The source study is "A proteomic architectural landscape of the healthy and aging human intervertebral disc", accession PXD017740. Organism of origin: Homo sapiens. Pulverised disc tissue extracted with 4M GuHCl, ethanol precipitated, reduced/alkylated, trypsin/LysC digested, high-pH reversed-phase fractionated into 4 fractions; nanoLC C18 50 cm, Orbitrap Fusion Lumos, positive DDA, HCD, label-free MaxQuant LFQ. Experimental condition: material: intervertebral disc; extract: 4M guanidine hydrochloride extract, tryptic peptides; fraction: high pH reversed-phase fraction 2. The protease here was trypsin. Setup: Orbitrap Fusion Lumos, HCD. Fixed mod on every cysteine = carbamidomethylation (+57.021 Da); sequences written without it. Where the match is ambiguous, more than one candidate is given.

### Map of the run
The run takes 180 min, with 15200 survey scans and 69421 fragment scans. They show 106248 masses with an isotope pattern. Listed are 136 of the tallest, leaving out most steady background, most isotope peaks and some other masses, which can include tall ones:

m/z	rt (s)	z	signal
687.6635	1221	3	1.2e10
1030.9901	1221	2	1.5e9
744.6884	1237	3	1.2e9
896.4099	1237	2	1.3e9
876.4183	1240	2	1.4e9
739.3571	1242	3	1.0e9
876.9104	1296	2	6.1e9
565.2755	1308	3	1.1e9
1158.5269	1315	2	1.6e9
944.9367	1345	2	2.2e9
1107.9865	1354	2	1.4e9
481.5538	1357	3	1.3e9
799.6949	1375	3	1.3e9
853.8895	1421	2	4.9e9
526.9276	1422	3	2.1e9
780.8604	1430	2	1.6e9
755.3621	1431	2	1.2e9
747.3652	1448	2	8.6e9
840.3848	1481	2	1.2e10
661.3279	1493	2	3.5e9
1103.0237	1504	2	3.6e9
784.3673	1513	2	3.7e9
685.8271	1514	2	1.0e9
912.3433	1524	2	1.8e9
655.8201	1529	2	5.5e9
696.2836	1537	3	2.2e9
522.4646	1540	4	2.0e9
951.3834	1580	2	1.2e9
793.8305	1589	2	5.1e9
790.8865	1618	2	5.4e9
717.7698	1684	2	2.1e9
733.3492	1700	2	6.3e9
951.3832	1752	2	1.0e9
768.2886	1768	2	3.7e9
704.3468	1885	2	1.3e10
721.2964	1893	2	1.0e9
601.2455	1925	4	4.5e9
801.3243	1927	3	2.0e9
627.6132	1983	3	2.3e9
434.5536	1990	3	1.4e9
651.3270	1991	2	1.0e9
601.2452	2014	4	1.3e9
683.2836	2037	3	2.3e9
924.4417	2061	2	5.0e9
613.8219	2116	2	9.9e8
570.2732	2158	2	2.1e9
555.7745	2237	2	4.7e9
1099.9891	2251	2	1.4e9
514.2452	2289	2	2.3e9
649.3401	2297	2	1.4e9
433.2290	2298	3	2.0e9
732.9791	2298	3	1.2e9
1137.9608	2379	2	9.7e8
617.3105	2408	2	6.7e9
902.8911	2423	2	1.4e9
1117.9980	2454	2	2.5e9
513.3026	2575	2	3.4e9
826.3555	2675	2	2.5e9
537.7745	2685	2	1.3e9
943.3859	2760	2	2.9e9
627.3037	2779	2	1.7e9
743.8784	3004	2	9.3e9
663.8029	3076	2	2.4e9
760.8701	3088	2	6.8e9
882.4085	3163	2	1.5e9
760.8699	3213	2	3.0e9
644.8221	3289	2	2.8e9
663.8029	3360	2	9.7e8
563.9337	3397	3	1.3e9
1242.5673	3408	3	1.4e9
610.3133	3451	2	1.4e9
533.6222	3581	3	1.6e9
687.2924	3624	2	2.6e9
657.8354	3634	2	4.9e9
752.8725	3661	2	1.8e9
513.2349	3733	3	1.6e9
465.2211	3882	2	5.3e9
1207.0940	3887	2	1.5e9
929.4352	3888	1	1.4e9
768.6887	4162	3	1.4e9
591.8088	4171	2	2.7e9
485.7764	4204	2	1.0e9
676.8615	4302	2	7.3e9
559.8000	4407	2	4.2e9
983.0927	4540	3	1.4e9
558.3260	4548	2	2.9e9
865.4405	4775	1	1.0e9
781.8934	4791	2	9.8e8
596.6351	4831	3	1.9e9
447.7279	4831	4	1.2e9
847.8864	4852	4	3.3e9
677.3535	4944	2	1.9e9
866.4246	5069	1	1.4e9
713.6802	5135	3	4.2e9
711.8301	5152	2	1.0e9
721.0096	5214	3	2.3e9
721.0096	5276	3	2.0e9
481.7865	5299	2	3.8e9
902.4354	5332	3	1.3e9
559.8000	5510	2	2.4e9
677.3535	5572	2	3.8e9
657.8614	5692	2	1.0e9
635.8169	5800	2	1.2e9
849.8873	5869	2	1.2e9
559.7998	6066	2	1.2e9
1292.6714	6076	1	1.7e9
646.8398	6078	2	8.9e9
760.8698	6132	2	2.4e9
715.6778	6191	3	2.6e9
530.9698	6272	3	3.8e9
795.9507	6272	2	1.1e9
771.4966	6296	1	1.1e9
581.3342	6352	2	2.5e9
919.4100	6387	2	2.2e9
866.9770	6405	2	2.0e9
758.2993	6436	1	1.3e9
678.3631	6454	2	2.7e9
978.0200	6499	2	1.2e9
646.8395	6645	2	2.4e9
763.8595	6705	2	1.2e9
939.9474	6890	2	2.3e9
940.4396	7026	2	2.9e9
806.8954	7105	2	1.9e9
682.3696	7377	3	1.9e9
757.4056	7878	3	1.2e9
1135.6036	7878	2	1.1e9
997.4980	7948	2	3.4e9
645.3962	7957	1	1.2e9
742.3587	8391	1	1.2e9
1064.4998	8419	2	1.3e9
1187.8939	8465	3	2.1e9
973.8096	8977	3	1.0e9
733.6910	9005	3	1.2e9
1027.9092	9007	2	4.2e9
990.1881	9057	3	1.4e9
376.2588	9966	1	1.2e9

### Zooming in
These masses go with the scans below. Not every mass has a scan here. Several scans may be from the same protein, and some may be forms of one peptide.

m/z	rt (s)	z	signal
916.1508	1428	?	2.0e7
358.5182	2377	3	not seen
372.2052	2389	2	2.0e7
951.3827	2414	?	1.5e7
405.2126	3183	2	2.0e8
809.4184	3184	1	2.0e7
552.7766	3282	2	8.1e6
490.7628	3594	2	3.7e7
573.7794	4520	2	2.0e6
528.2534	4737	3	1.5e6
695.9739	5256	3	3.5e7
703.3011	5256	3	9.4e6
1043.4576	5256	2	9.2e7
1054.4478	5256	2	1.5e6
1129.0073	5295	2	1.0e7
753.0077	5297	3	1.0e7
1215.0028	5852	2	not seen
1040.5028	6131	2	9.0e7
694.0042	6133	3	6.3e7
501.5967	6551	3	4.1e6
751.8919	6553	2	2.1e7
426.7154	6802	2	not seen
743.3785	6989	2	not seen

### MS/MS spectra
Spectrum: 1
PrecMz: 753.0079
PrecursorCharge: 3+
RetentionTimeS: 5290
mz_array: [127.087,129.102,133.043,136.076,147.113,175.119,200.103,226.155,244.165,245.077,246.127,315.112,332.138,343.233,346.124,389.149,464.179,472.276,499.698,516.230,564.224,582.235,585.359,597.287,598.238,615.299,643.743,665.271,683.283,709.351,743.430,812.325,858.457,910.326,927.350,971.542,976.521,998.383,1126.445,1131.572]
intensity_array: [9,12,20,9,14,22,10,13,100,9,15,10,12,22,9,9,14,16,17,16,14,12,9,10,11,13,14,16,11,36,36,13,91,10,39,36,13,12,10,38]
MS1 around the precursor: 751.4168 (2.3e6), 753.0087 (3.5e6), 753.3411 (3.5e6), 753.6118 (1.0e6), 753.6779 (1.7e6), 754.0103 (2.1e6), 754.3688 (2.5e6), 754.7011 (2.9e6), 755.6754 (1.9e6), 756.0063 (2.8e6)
Candidate: [Carbamyl]-KCSYTEDAQCIDGTIEVPK, medium, 80%; alternatively K[Carbamyl]CSYTEDAQCIDGTIEVPK, very low, 10%
Source protein: Beta-2-glycoprotein 1 (APOH, P02749)
Marked peaks (top candidate): 129.102 = y1-18, 133.043 = C(cam) immonium, 136.076 = Y immonium, 147.113 = y1, 200.103 = internal AQ, 226.155 = y2-18, 244.165 = y2, 245.077 = internal ED, 315.112 = b2-17, 332.138 = b2, 343.233 = y3, 346.124 = internal TED, 389.149 = internal CID, 464.179 = b7^2, 472.276 = y4, 499.698 = b8^2, 564.224 = b4-18, 582.235 = b4, 585.359 = y5, 643.743 = b10^2, 665.271 = b5-18, 683.283 = b5, 743.430 = y7, 812.325 = b6, 858.457 = y8, 910.326 = b7-17, 927.350 = b7, 971.542 = y9, 998.383 = b8, 1126.445 = b9, 1131.572 = y10

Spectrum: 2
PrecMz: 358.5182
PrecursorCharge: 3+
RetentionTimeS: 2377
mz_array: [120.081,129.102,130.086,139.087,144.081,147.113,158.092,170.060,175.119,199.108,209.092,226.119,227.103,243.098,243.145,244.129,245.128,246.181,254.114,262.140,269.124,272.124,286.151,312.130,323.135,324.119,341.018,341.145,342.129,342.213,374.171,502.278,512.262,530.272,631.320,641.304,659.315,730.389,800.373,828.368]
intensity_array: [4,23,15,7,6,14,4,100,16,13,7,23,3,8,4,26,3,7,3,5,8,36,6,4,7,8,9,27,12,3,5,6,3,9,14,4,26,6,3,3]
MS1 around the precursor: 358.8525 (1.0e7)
Candidate: [Carbamyl]-LPECREVK, very low, 35%
Source protein: Beta-2-glycoprotein 1 (APOH, P02749), if the peptide is right
Marked peaks: 129.102 = a1, 130.086 = y1-17, 147.113 = y1, 246.181 = y2, 800.373 = a6, 828.368 = b6

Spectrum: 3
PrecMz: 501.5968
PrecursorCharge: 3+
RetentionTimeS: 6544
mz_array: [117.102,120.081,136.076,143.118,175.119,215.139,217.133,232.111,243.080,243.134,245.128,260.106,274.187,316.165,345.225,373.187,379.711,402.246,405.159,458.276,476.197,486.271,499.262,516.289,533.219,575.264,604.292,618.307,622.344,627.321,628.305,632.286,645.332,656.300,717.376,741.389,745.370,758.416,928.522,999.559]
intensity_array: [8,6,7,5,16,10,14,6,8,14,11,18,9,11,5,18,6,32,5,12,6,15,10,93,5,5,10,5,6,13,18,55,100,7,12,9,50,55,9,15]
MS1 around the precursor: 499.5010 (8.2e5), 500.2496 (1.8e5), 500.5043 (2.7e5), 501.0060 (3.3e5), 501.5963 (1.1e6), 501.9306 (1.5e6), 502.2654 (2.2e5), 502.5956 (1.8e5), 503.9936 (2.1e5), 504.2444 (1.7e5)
Candidate: VCPFAGILENGAVR, high, 99%
Source protein: Beta-2-glycoprotein 1 (APOH, P02749)
Marked peaks: 120.081 = F immonium, 175.119 = y1, 215.139 = internal LE-28, 217.133 = internal PF-28, 232.111 = a2, 243.134 = internal LE, 245.128 = internal PF, 260.106 = b2, 274.187 = y2, 316.165 = internal PFA, 345.225 = y3, 373.187 = internal PFAG, 379.711 = y7^2, 402.246 = y4, 405.159 = internal CPF, 476.197 = internal CPFA, 486.271 = internal PFAGI, 499.262 = y5-17, 516.289 = y5, 575.264 = b5, 604.292 = a6, 622.344 = y12^2, 627.321 = y6-18, 628.305 = y6-17, 632.286 = b6, 645.332 = y6, 717.376 = a7, 741.389 = y7-17, 745.370 = b7, 758.416 = y7, 928.522 = y9, 999.559 = y10

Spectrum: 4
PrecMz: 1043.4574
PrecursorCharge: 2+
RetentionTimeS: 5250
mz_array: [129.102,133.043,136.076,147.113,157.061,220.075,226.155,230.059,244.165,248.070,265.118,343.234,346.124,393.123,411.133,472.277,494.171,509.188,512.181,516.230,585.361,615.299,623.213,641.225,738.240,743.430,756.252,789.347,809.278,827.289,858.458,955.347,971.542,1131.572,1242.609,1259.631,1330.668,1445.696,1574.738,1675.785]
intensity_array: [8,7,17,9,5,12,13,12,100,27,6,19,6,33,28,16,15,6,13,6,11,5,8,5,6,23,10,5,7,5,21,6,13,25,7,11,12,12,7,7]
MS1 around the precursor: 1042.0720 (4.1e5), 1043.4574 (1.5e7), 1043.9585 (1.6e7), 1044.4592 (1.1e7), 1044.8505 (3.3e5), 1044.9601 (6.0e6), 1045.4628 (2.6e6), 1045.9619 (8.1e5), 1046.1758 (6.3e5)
Candidate: CSYTEDAQCIDGTIEVPK, high, 99%
Source protein: Beta-2-glycoprotein 1 (APOH, P02749)
Marked peaks: 129.102 = y1-18, 133.043 = a1, 136.076 = Y immonium, 147.113 = y1, 220.075 = a2, 226.155 = y2-18, 230.059 = b2-18, 244.165 = y2, 248.070 = b2, 265.118 = internal YT, 343.234 = y3, 346.124 = internal TED, 393.123 = b3-18, 411.133 = b3, 472.277 = y4, 494.171 = b4-18, 509.188 = internal YTED, 512.181 = b4, 585.361 = y5, 623.213 = b5-18, 641.225 = b5, 738.240 = b6-18, 743.430 = y7, 756.252 = b6, 809.278 = b7-18, 827.289 = b7, 858.458 = y8, 955.347 = b8, 971.542 = y9, 1131.572 = y10, 1242.609 = y11-17, 1259.631 = y11, 1330.668 = y12, 1445.696 = y13, 1574.738 = y14, 1675.785 = y15

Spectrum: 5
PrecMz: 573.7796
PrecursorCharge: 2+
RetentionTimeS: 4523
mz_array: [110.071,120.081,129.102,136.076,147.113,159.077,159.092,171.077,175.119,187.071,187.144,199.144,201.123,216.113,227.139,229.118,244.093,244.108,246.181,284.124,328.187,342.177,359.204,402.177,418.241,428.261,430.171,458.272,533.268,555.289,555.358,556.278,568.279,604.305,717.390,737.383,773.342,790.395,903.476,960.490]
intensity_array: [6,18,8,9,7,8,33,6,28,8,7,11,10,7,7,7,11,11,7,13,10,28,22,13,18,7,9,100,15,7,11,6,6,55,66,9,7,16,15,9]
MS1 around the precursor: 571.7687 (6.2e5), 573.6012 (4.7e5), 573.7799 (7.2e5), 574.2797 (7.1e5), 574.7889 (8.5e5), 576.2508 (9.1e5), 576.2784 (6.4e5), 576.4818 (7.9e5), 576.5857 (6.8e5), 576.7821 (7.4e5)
Candidate: DAGWLADGSVR, high, 99%
Source protein: Hyaluronan and proteoglycan link protein 1 (HAPLN1, P10915) (or a close relative)
Marked peaks: 159.077 = a2, 159.092 = W immonium, 175.119 = y1, 187.071 = b2, 216.113 = internal GW-28, 244.093 = b3, 244.108 = internal GW, 402.177 = a4, 418.241 = y4, 430.171 = b4, 533.268 = y5, 604.305 = y6, 717.390 = y7, 903.476 = y8, 960.490 = y9

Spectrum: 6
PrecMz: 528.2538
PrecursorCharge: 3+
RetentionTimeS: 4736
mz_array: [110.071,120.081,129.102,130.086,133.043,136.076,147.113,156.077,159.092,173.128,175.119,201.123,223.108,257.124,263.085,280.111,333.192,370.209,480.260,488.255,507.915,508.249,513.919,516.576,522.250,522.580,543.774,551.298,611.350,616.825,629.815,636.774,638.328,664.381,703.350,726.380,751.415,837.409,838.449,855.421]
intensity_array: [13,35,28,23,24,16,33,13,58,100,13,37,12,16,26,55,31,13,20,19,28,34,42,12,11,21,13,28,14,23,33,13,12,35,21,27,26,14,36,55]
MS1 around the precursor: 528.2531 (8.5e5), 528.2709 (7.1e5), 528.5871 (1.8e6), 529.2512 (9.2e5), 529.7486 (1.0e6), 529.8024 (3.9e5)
Candidate: CFK[Carbamyl]EHSSLAFWK, fairly high, 90%
Source protein: Beta-2-glycoprotein 1 (APOH, P02749)
Marked peaks: 110.071 = H immonium, 120.081 = F immonium, 129.102 = y1-18, 130.086 = y1-17, 133.043 = a1, 147.113 = y1, 159.092 = W immonium, 173.128 = internal SL-28, 201.123 = internal SL, 280.111 = a2, 333.192 = y2, 480.260 = y3, 488.255 = y8^2, 522.250 = p-18^3, 522.580 = p-17^3, 543.774 = y9-18^2, 551.298 = y4, 629.815 = y10-17^2, 638.328 = y10^2, 664.381 = y5, 703.350 = y11-17^2, 751.415 = y6, 838.449 = y7

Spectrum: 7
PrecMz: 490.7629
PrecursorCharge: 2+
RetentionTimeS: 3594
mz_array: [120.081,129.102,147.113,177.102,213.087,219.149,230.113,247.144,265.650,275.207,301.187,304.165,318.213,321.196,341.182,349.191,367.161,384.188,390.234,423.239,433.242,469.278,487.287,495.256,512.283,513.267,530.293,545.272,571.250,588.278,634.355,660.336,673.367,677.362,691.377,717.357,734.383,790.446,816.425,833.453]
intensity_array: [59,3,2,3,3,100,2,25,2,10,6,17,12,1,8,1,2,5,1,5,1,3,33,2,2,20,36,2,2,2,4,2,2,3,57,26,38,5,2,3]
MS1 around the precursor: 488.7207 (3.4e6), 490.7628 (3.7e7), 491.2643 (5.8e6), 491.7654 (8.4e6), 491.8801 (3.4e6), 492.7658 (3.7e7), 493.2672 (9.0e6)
Candidate: FVGFPDK[Carbamyl]K, fairly high, 90%
Source protein: Hyaluronan and proteoglycan link protein 1 (HAPLN1, P10915)
Marked peaks: 120.081 = F immonium, 129.102 = y1-18, 147.113 = y1, 213.087 = internal PD, 219.149 = a2, 247.144 = b2, 265.650 = y4^2, 301.187 = y2-17, 304.165 = b3, 318.213 = y2, 384.188 = internal PDK[Carbamyl], 433.242 = y3, 512.283 = y4-18, 513.267 = y4-17, 530.293 = y4, 660.336 = y5-17, 677.362 = y5, 717.357 = y6-17, 734.383 = y6, 816.425 = y7-17, 833.453 = y7

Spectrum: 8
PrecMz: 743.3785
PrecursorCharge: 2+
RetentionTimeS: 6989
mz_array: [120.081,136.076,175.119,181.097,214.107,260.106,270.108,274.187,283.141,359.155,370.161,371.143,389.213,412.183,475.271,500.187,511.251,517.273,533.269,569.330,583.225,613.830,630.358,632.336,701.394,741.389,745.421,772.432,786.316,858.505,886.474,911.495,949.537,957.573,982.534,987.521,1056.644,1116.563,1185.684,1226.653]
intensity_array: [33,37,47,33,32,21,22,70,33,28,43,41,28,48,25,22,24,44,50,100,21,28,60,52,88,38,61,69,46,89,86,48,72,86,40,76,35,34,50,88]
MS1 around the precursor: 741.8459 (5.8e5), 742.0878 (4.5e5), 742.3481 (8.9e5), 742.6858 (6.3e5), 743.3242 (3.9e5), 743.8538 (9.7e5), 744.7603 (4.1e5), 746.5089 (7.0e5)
Candidate: VCPFAGILEN[Ammonia-loss]GAVR, very low, 35%
Source protein: Beta-2-glycoprotein 1 (APOH, P02749), if the peptide is right
Marked peaks: 120.081 = F immonium, 175.119 = y1, 260.106 = b2, 274.187 = y2, 613.830 = y12^2, 741.389 = y7, 911.495 = y9, 982.534 = y10, 1226.653 = y12

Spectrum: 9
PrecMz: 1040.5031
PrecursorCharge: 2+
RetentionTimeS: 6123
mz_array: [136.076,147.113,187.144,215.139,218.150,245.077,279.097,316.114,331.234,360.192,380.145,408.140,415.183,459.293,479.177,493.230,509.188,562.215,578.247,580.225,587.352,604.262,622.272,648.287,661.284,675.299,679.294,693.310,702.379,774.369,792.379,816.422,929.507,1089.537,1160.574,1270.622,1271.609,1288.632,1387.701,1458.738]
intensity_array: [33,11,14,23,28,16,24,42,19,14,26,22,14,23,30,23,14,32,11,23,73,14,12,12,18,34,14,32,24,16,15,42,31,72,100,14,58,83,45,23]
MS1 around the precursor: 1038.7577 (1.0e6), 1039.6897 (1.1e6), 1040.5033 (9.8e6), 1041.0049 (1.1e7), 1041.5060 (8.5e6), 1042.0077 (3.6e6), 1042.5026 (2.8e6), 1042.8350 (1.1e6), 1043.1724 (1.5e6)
Candidate: LTYDEAVQACLNDGAQIAK, high, 99%
Source protein: Hyaluronan and proteoglycan link protein 1 (HAPLN1, P10915)
Marked peaks: 136.076 = Y immonium, 147.113 = y1, 187.144 = a2, 215.139 = b2, 218.150 = y2, 245.077 = internal DE, 279.097 = internal YD, 316.114 = internal DEA, 331.234 = y3, 360.192 = b3-18, 380.145 = internal TYD, 408.140 = internal YDE, 415.183 = internal DEAV, 459.293 = y4, 479.177 = internal YDEA, 493.230 = b4, 509.188 = internal TYDE, 587.352 = y6, 604.262 = b5-18, 622.272 = b5, 675.299 = b6-18, 693.310 = b6, 702.379 = y7, 774.369 = b7-18, 792.379 = b7, 816.422 = y8, 929.507 = y9, 1089.537 = y10, 1160.574 = y11, 1270.622 = y12-18, 1271.609 = y12-17, 1288.632 = y12, 1387.701 = y13, 1458.738 = y14

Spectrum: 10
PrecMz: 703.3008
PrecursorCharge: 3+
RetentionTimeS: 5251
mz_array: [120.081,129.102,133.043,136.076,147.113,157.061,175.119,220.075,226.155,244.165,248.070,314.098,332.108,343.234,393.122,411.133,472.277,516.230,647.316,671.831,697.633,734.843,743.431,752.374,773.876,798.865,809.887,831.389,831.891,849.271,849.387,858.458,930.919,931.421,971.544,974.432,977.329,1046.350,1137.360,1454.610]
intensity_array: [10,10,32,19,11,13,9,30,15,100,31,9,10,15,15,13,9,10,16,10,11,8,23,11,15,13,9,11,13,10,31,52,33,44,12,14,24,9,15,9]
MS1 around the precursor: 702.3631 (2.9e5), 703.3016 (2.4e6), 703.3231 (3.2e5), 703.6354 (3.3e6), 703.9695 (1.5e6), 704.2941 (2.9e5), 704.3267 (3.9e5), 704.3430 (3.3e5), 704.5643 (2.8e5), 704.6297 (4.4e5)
Relative to scan 4, this peptide measures about 21.98 Da heavier. Shared peaks include that scan's b3, y1, y2, y3, y4, y7, y8 and y9. Moved by the same mass: scan 4's b7 to 849.271, b8 to 977.329.
Candidate: CSYTEDAQCIDGTIEVPK, carrying a sodium ion in place of a proton (+21.982 Da) at an undetermined site, fairly high, 90%
Source protein: Beta-2-glycoprotein 1 (APOH, P02749)
Marked peaks: 129.102 = y1-18, 133.043 = a1, 136.076 = Y immonium, 147.113 = y1, 220.075 = a2, 226.155 = y2-18, 244.165 = y2, 248.070 = b2, 343.234 = y3, 393.122 = b3-18, 411.133 = b3, 472.277 = y4, 697.633 = p-17^3, 743.431 = y7, 798.865 = y14^2, 849.271 = b7, 849.387 = y15^2, 858.458 = y8, 930.919 = y16^2, 931.421 = y16^2 iso1, 971.544 = y9, 974.432 = y17^2, 977.329 = b8, 1137.360 = b9

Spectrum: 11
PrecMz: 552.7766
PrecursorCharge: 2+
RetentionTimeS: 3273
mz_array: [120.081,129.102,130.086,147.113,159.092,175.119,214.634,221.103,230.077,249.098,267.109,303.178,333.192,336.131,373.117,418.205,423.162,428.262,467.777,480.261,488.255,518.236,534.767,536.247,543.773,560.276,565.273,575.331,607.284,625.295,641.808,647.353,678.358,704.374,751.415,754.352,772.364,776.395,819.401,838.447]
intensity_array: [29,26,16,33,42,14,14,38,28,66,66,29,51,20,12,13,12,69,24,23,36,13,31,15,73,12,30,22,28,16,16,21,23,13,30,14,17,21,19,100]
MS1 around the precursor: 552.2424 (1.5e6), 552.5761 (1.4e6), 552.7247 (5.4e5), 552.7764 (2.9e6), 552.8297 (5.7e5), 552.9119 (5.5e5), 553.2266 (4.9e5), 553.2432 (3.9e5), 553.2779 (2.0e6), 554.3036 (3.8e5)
Against scan 6, the neutral mass is about 478.20 Da lighter. Recurring here: scan 6's y1, y2, y3, y6, y7 and y8^2.
Candidate: EHSSLAFWK, high, 99%
Source protein: Beta-2-glycoprotein 1 (APOH, P02749)
Marked peaks: 120.081 = F immonium, 129.102 = y1-18, 130.086 = y1-17, 147.113 = y1, 159.092 = W immonium, 249.098 = b2-18, 267.109 = b2, 333.192 = y2, 336.131 = b3-18, 423.162 = b4-18, 480.261 = y3, 488.255 = y8^2, 536.247 = b5-18, 543.773 = p-18^2, 607.284 = b6-18, 625.295 = b6, 647.353 = y5-17, 751.415 = y6, 754.352 = b7-18, 772.364 = b7, 838.447 = y7

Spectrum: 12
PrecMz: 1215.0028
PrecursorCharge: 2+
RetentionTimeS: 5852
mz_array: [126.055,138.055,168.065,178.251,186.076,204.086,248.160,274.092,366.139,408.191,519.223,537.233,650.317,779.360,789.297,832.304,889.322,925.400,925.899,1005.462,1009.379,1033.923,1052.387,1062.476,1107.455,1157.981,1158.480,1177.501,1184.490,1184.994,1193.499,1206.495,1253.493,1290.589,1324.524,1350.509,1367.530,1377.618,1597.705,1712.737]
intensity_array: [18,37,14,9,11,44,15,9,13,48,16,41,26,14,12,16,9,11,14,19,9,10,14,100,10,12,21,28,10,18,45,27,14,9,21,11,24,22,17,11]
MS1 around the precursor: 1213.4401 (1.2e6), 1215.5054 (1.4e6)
Candidate: [Carbamyl]-ATFGCHDGYSLDGPEEIECTK, fairly high, 85%
Source protein: Beta-2-glycoprotein 1 (APOH, P02749)
Marked peaks: 248.160 = y2, 408.191 = y3, 519.223 = y4-18, 537.233 = y4, 650.317 = y5, 779.360 = y6, 832.304 = b7, 889.322 = b8, 925.400 = y16^2, 925.899 = y16^2 iso1, 1005.462 = y8, 1033.923 = y18^2, 1052.387 = b9, 1062.476 = y9, 1107.455 = y19^2, 1157.981 = y20^2, 1158.480 = y20^2 iso1, 1177.501 = y10, 1206.495 = p-17^2, 1290.589 = y11, 1367.530 = b12, 1377.618 = y12, 1597.705 = y14, 1712.737 = y15

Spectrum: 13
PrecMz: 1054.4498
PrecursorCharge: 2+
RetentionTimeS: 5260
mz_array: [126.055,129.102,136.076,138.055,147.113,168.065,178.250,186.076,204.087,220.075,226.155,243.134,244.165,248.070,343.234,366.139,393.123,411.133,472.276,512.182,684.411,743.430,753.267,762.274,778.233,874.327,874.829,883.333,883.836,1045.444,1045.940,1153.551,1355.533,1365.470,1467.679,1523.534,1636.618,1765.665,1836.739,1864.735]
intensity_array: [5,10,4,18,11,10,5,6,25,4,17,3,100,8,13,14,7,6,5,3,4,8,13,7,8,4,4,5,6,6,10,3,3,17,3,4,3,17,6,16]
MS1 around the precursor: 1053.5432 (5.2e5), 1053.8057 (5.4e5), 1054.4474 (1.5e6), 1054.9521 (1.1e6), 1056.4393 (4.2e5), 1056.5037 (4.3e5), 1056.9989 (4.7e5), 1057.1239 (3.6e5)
Same neutral mass as scan 10, in a different charge state and at about the same time. A modification may sit on another residue here, which would move the fragments between the two sites. Shared peaks include scan 10's b2, b3, y1, y2, y3, y4 and y7.
Candidate: CSYTEDAQCIDGTIEVPK with a sodium ion in place of a proton (+21.982 Da) (unlocalised), fairly high, 90%
Source protein: Beta-2-glycoprotein 1 (APOH, P02749)
Marked peaks: 129.102 = y1-18, 136.076 = Y immonium, 147.113 = y1, 220.075 = a2, 226.155 = y2-18, 243.134 = internal IE, 244.165 = y2, 248.070 = b2, 343.234 = y3, 393.123 = b3-18, 411.133 = b3, 472.276 = y4, 512.182 = b4, 743.430 = y7, 1045.444 = p-18^2, 1045.940 = p-17^2, 1153.551 = y10, 1365.470 = b11, 1467.679 = y13, 1523.534 = b13, 1636.618 = b14, 1765.665 = b15, 1836.739 = a16, 1864.735 = b16

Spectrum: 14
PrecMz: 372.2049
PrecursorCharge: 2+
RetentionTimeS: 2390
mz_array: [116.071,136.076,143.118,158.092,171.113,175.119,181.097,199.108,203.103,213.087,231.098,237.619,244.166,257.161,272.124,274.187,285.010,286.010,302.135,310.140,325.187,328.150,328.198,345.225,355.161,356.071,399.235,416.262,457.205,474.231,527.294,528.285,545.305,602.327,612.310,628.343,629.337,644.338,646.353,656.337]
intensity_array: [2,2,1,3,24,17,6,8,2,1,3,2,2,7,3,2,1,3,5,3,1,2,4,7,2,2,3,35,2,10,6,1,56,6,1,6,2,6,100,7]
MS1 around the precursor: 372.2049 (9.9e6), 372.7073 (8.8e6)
Candidate: PTEAAVR, high, 99%
Source protein: Hyaluronan and proteoglycan link protein 1 (HAPLN1, P10915)
Marked peaks: 158.092 = y1-17, 171.113 = a2, 175.119 = y1, 181.097 = b2-18, 199.108 = b2, 203.103 = internal TE-28, 213.087 = internal TE-18, 231.098 = internal TE, 257.161 = y2-17, 272.124 = internal EAA, 274.187 = y2, 302.135 = internal TEA, 310.140 = b3-18, 328.150 = b3, 328.198 = y3-17, 345.225 = y3, 399.235 = y4-17, 416.262 = y4, 527.294 = y5-18, 545.305 = y5, 628.343 = y6-18, 646.353 = y6

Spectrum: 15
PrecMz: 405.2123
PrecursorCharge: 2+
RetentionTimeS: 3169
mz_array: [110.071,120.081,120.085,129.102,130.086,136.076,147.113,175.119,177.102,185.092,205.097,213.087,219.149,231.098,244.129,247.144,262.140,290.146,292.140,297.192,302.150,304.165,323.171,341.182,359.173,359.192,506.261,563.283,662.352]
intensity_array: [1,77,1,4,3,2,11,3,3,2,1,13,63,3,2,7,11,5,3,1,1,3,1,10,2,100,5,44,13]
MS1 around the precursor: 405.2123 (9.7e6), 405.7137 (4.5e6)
Against scan 7, this peptide measures about 171.10 Da lighter. Shared peaks include that scan's b2, b3 and y1. Moved by the same mass: that scan's y3 to 262.140 (y2 here), y4 to 359.192 (y3 here), y5 to 506.261 (y4 here), y6 to 563.283 (y5 here), y7 to 662.352 (y6 here).
Candidate: FVGFPDK, high, 99%
Source protein: Hyaluronan and proteoglycan link protein 1 (HAPLN1, P10915)
Marked peaks: 120.081 = F immonium, 129.102 = y1-18, 130.086 = y1-17, 147.113 = y1, 177.102 = internal GF-28, 185.092 = internal PD-28, 205.097 = internal GF, 213.087 = internal PD, 219.149 = a2, 244.129 = y2-18, 247.144 = b2, 262.140 = y2, 302.150 = internal GFP, 304.165 = b3, 341.182 = y3-18, 359.192 = y3, 506.261 = y4, 563.283 = y5, 662.352 = y6

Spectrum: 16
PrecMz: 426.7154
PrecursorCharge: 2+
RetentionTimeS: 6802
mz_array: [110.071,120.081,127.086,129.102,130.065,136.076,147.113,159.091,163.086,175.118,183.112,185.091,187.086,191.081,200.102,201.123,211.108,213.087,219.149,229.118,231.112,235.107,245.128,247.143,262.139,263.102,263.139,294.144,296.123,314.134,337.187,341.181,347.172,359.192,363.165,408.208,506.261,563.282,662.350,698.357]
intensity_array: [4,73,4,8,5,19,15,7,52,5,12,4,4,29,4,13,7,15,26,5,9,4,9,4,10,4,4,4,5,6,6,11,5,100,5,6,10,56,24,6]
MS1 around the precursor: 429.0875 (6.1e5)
Compared with scan 15, this peptide measures about 43.01 Da heavier. Recurring here: that scan's y1, y2, y3, y4, y5 and y6. Shifted by that mass: that scan's b3 to 347.172.
Candidate: [Carbamyl]-FVGFPDK, fairly high, 90%
Source protein: Hyaluronan and proteoglycan link protein 1 (HAPLN1, P10915)
Marked peaks: 120.081 = F immonium, 129.102 = y1-18, 147.113 = y1, 163.086 = a1, 185.091 = internal PD-28, 191.081 = b1, 213.087 = internal PD, 245.128 = internal FP, 262.139 = y2, 341.181 = y3-18, 347.172 = b3, 359.192 = y3, 506.261 = y4, 563.282 = y5, 662.350 = y6

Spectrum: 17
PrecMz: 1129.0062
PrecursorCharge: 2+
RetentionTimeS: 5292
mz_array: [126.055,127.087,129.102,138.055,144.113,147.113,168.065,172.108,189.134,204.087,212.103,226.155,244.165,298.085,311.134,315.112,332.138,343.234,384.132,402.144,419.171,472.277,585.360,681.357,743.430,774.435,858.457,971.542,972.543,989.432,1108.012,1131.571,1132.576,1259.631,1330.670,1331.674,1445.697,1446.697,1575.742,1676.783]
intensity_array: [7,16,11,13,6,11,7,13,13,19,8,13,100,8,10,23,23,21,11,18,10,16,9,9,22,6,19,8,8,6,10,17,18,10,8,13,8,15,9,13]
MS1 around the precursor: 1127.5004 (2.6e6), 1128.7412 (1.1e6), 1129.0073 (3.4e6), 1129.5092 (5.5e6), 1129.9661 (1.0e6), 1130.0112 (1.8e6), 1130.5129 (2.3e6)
Against scan 4, this peptide measures about 171.10 Da heavier. The peaks in common include scan 4's y5, y7, y8, y9, y10, y11, y12 and y13. Moved by the same mass: that scan's b2 to 419.171 (b3 here).
Candidate: [Carbamyl]-KCSYTEDAQCIDGTIEVPK, medium, 70%; alternatively K[Carbamyl]CSYTEDAQCIDGTIEVPK, very low, 15%
Source protein: Beta-2-glycoprotein 1 (APOH, P02749)
Marked peaks (top candidate): 129.102 = y1-18, 144.113 = a1, 147.113 = y1, 172.108 = b1, 226.155 = y2-18, 244.165 = y2, 315.112 = b2-17, 332.138 = b2, 343.234 = y3, 402.144 = b3-17, 419.171 = b3, 472.277 = y4, 585.360 = y5, 743.430 = y7, 858.457 = y8, 971.542 = y9, 972.543 = y9 iso1, 1131.571 = y10, 1132.576 = y10 iso1, 1259.631 = y11, 1330.670 = y12, 1331.674 = y12 iso1, 1445.697 = y13

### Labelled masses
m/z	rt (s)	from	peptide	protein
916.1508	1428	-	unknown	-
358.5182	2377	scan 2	[Carbamyl]-LPECREVK (only a guess)	APOH, if the peptide is right
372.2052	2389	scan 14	PTEAAVR	HAPLN1
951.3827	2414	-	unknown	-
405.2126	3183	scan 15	FVGFPDK	HAPLN1
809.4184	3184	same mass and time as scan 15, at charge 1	FVGFPDK	HAPLN1
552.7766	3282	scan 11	EHSSLAFWK	APOH
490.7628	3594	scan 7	FVGFPDK[Carbamyl]K	HAPLN1
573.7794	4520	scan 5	DAGWLADGSVR	HAPLN1 (or a close relative)
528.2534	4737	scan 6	CFK[Carbamyl]EHSSLAFWK	APOH
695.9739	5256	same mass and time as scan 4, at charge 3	CSYTEDAQCIDGTIEVPK	APOH
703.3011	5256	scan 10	CSYTEDAQCIDGTIEVPK with a sodium ion in place of a proton (+21.982 Da) (unlocalised)	APOH
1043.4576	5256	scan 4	CSYTEDAQCIDGTIEVPK	APOH
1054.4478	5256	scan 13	CSYTEDAQCIDGTIEVPK and a sodium ion in place of a proton (+21.982 Da), position not fixed by the fragments	APOH
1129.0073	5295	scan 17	[Carbamyl]-KCSYTEDAQCIDGTIEVPK (site uncertain)	APOH
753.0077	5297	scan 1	[Carbamyl]-KCSYTEDAQCIDGTIEVPK (site uncertain)	APOH
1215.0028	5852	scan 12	[Carbamyl]-ATFGCHDGYSLDGPEEIECTK	APOH
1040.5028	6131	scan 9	LTYDEAVQACLNDGAQIAK	HAPLN1
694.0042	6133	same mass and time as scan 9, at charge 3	LTYDEAVQACLNDGAQIAK	HAPLN1
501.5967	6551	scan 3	VCPFAGILENGAVR	APOH
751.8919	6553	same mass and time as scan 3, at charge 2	VCPFAGILENGAVR	APOH
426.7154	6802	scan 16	[Carbamyl]-FVGFPDK	HAPLN1
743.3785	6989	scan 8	VCPFAGILEN[Ammonia-loss]GAVR (only a guess)	APOH, if the peptide is right

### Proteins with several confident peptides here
- Scans 1, 3, 4, 6, 10, 11, 12, 13 and 17: 6 peptides of Beta-2-glycoprotein 1 (APOH, P02749). These scans cover residues 83-96, 230-250 and 306-336 of its 345 residues. Scans 2 and 8 may belong here too.
- Scans 5, 7, 9, 14, 15 and 16: 5 peptides of Hyaluronan and proteoglycan link protein 1 (HAPLN1, P10915). These scans cover residues 270-288, 305-315 and 327-341 of its 354 residues. 1 of the peptides could also come from a close relative.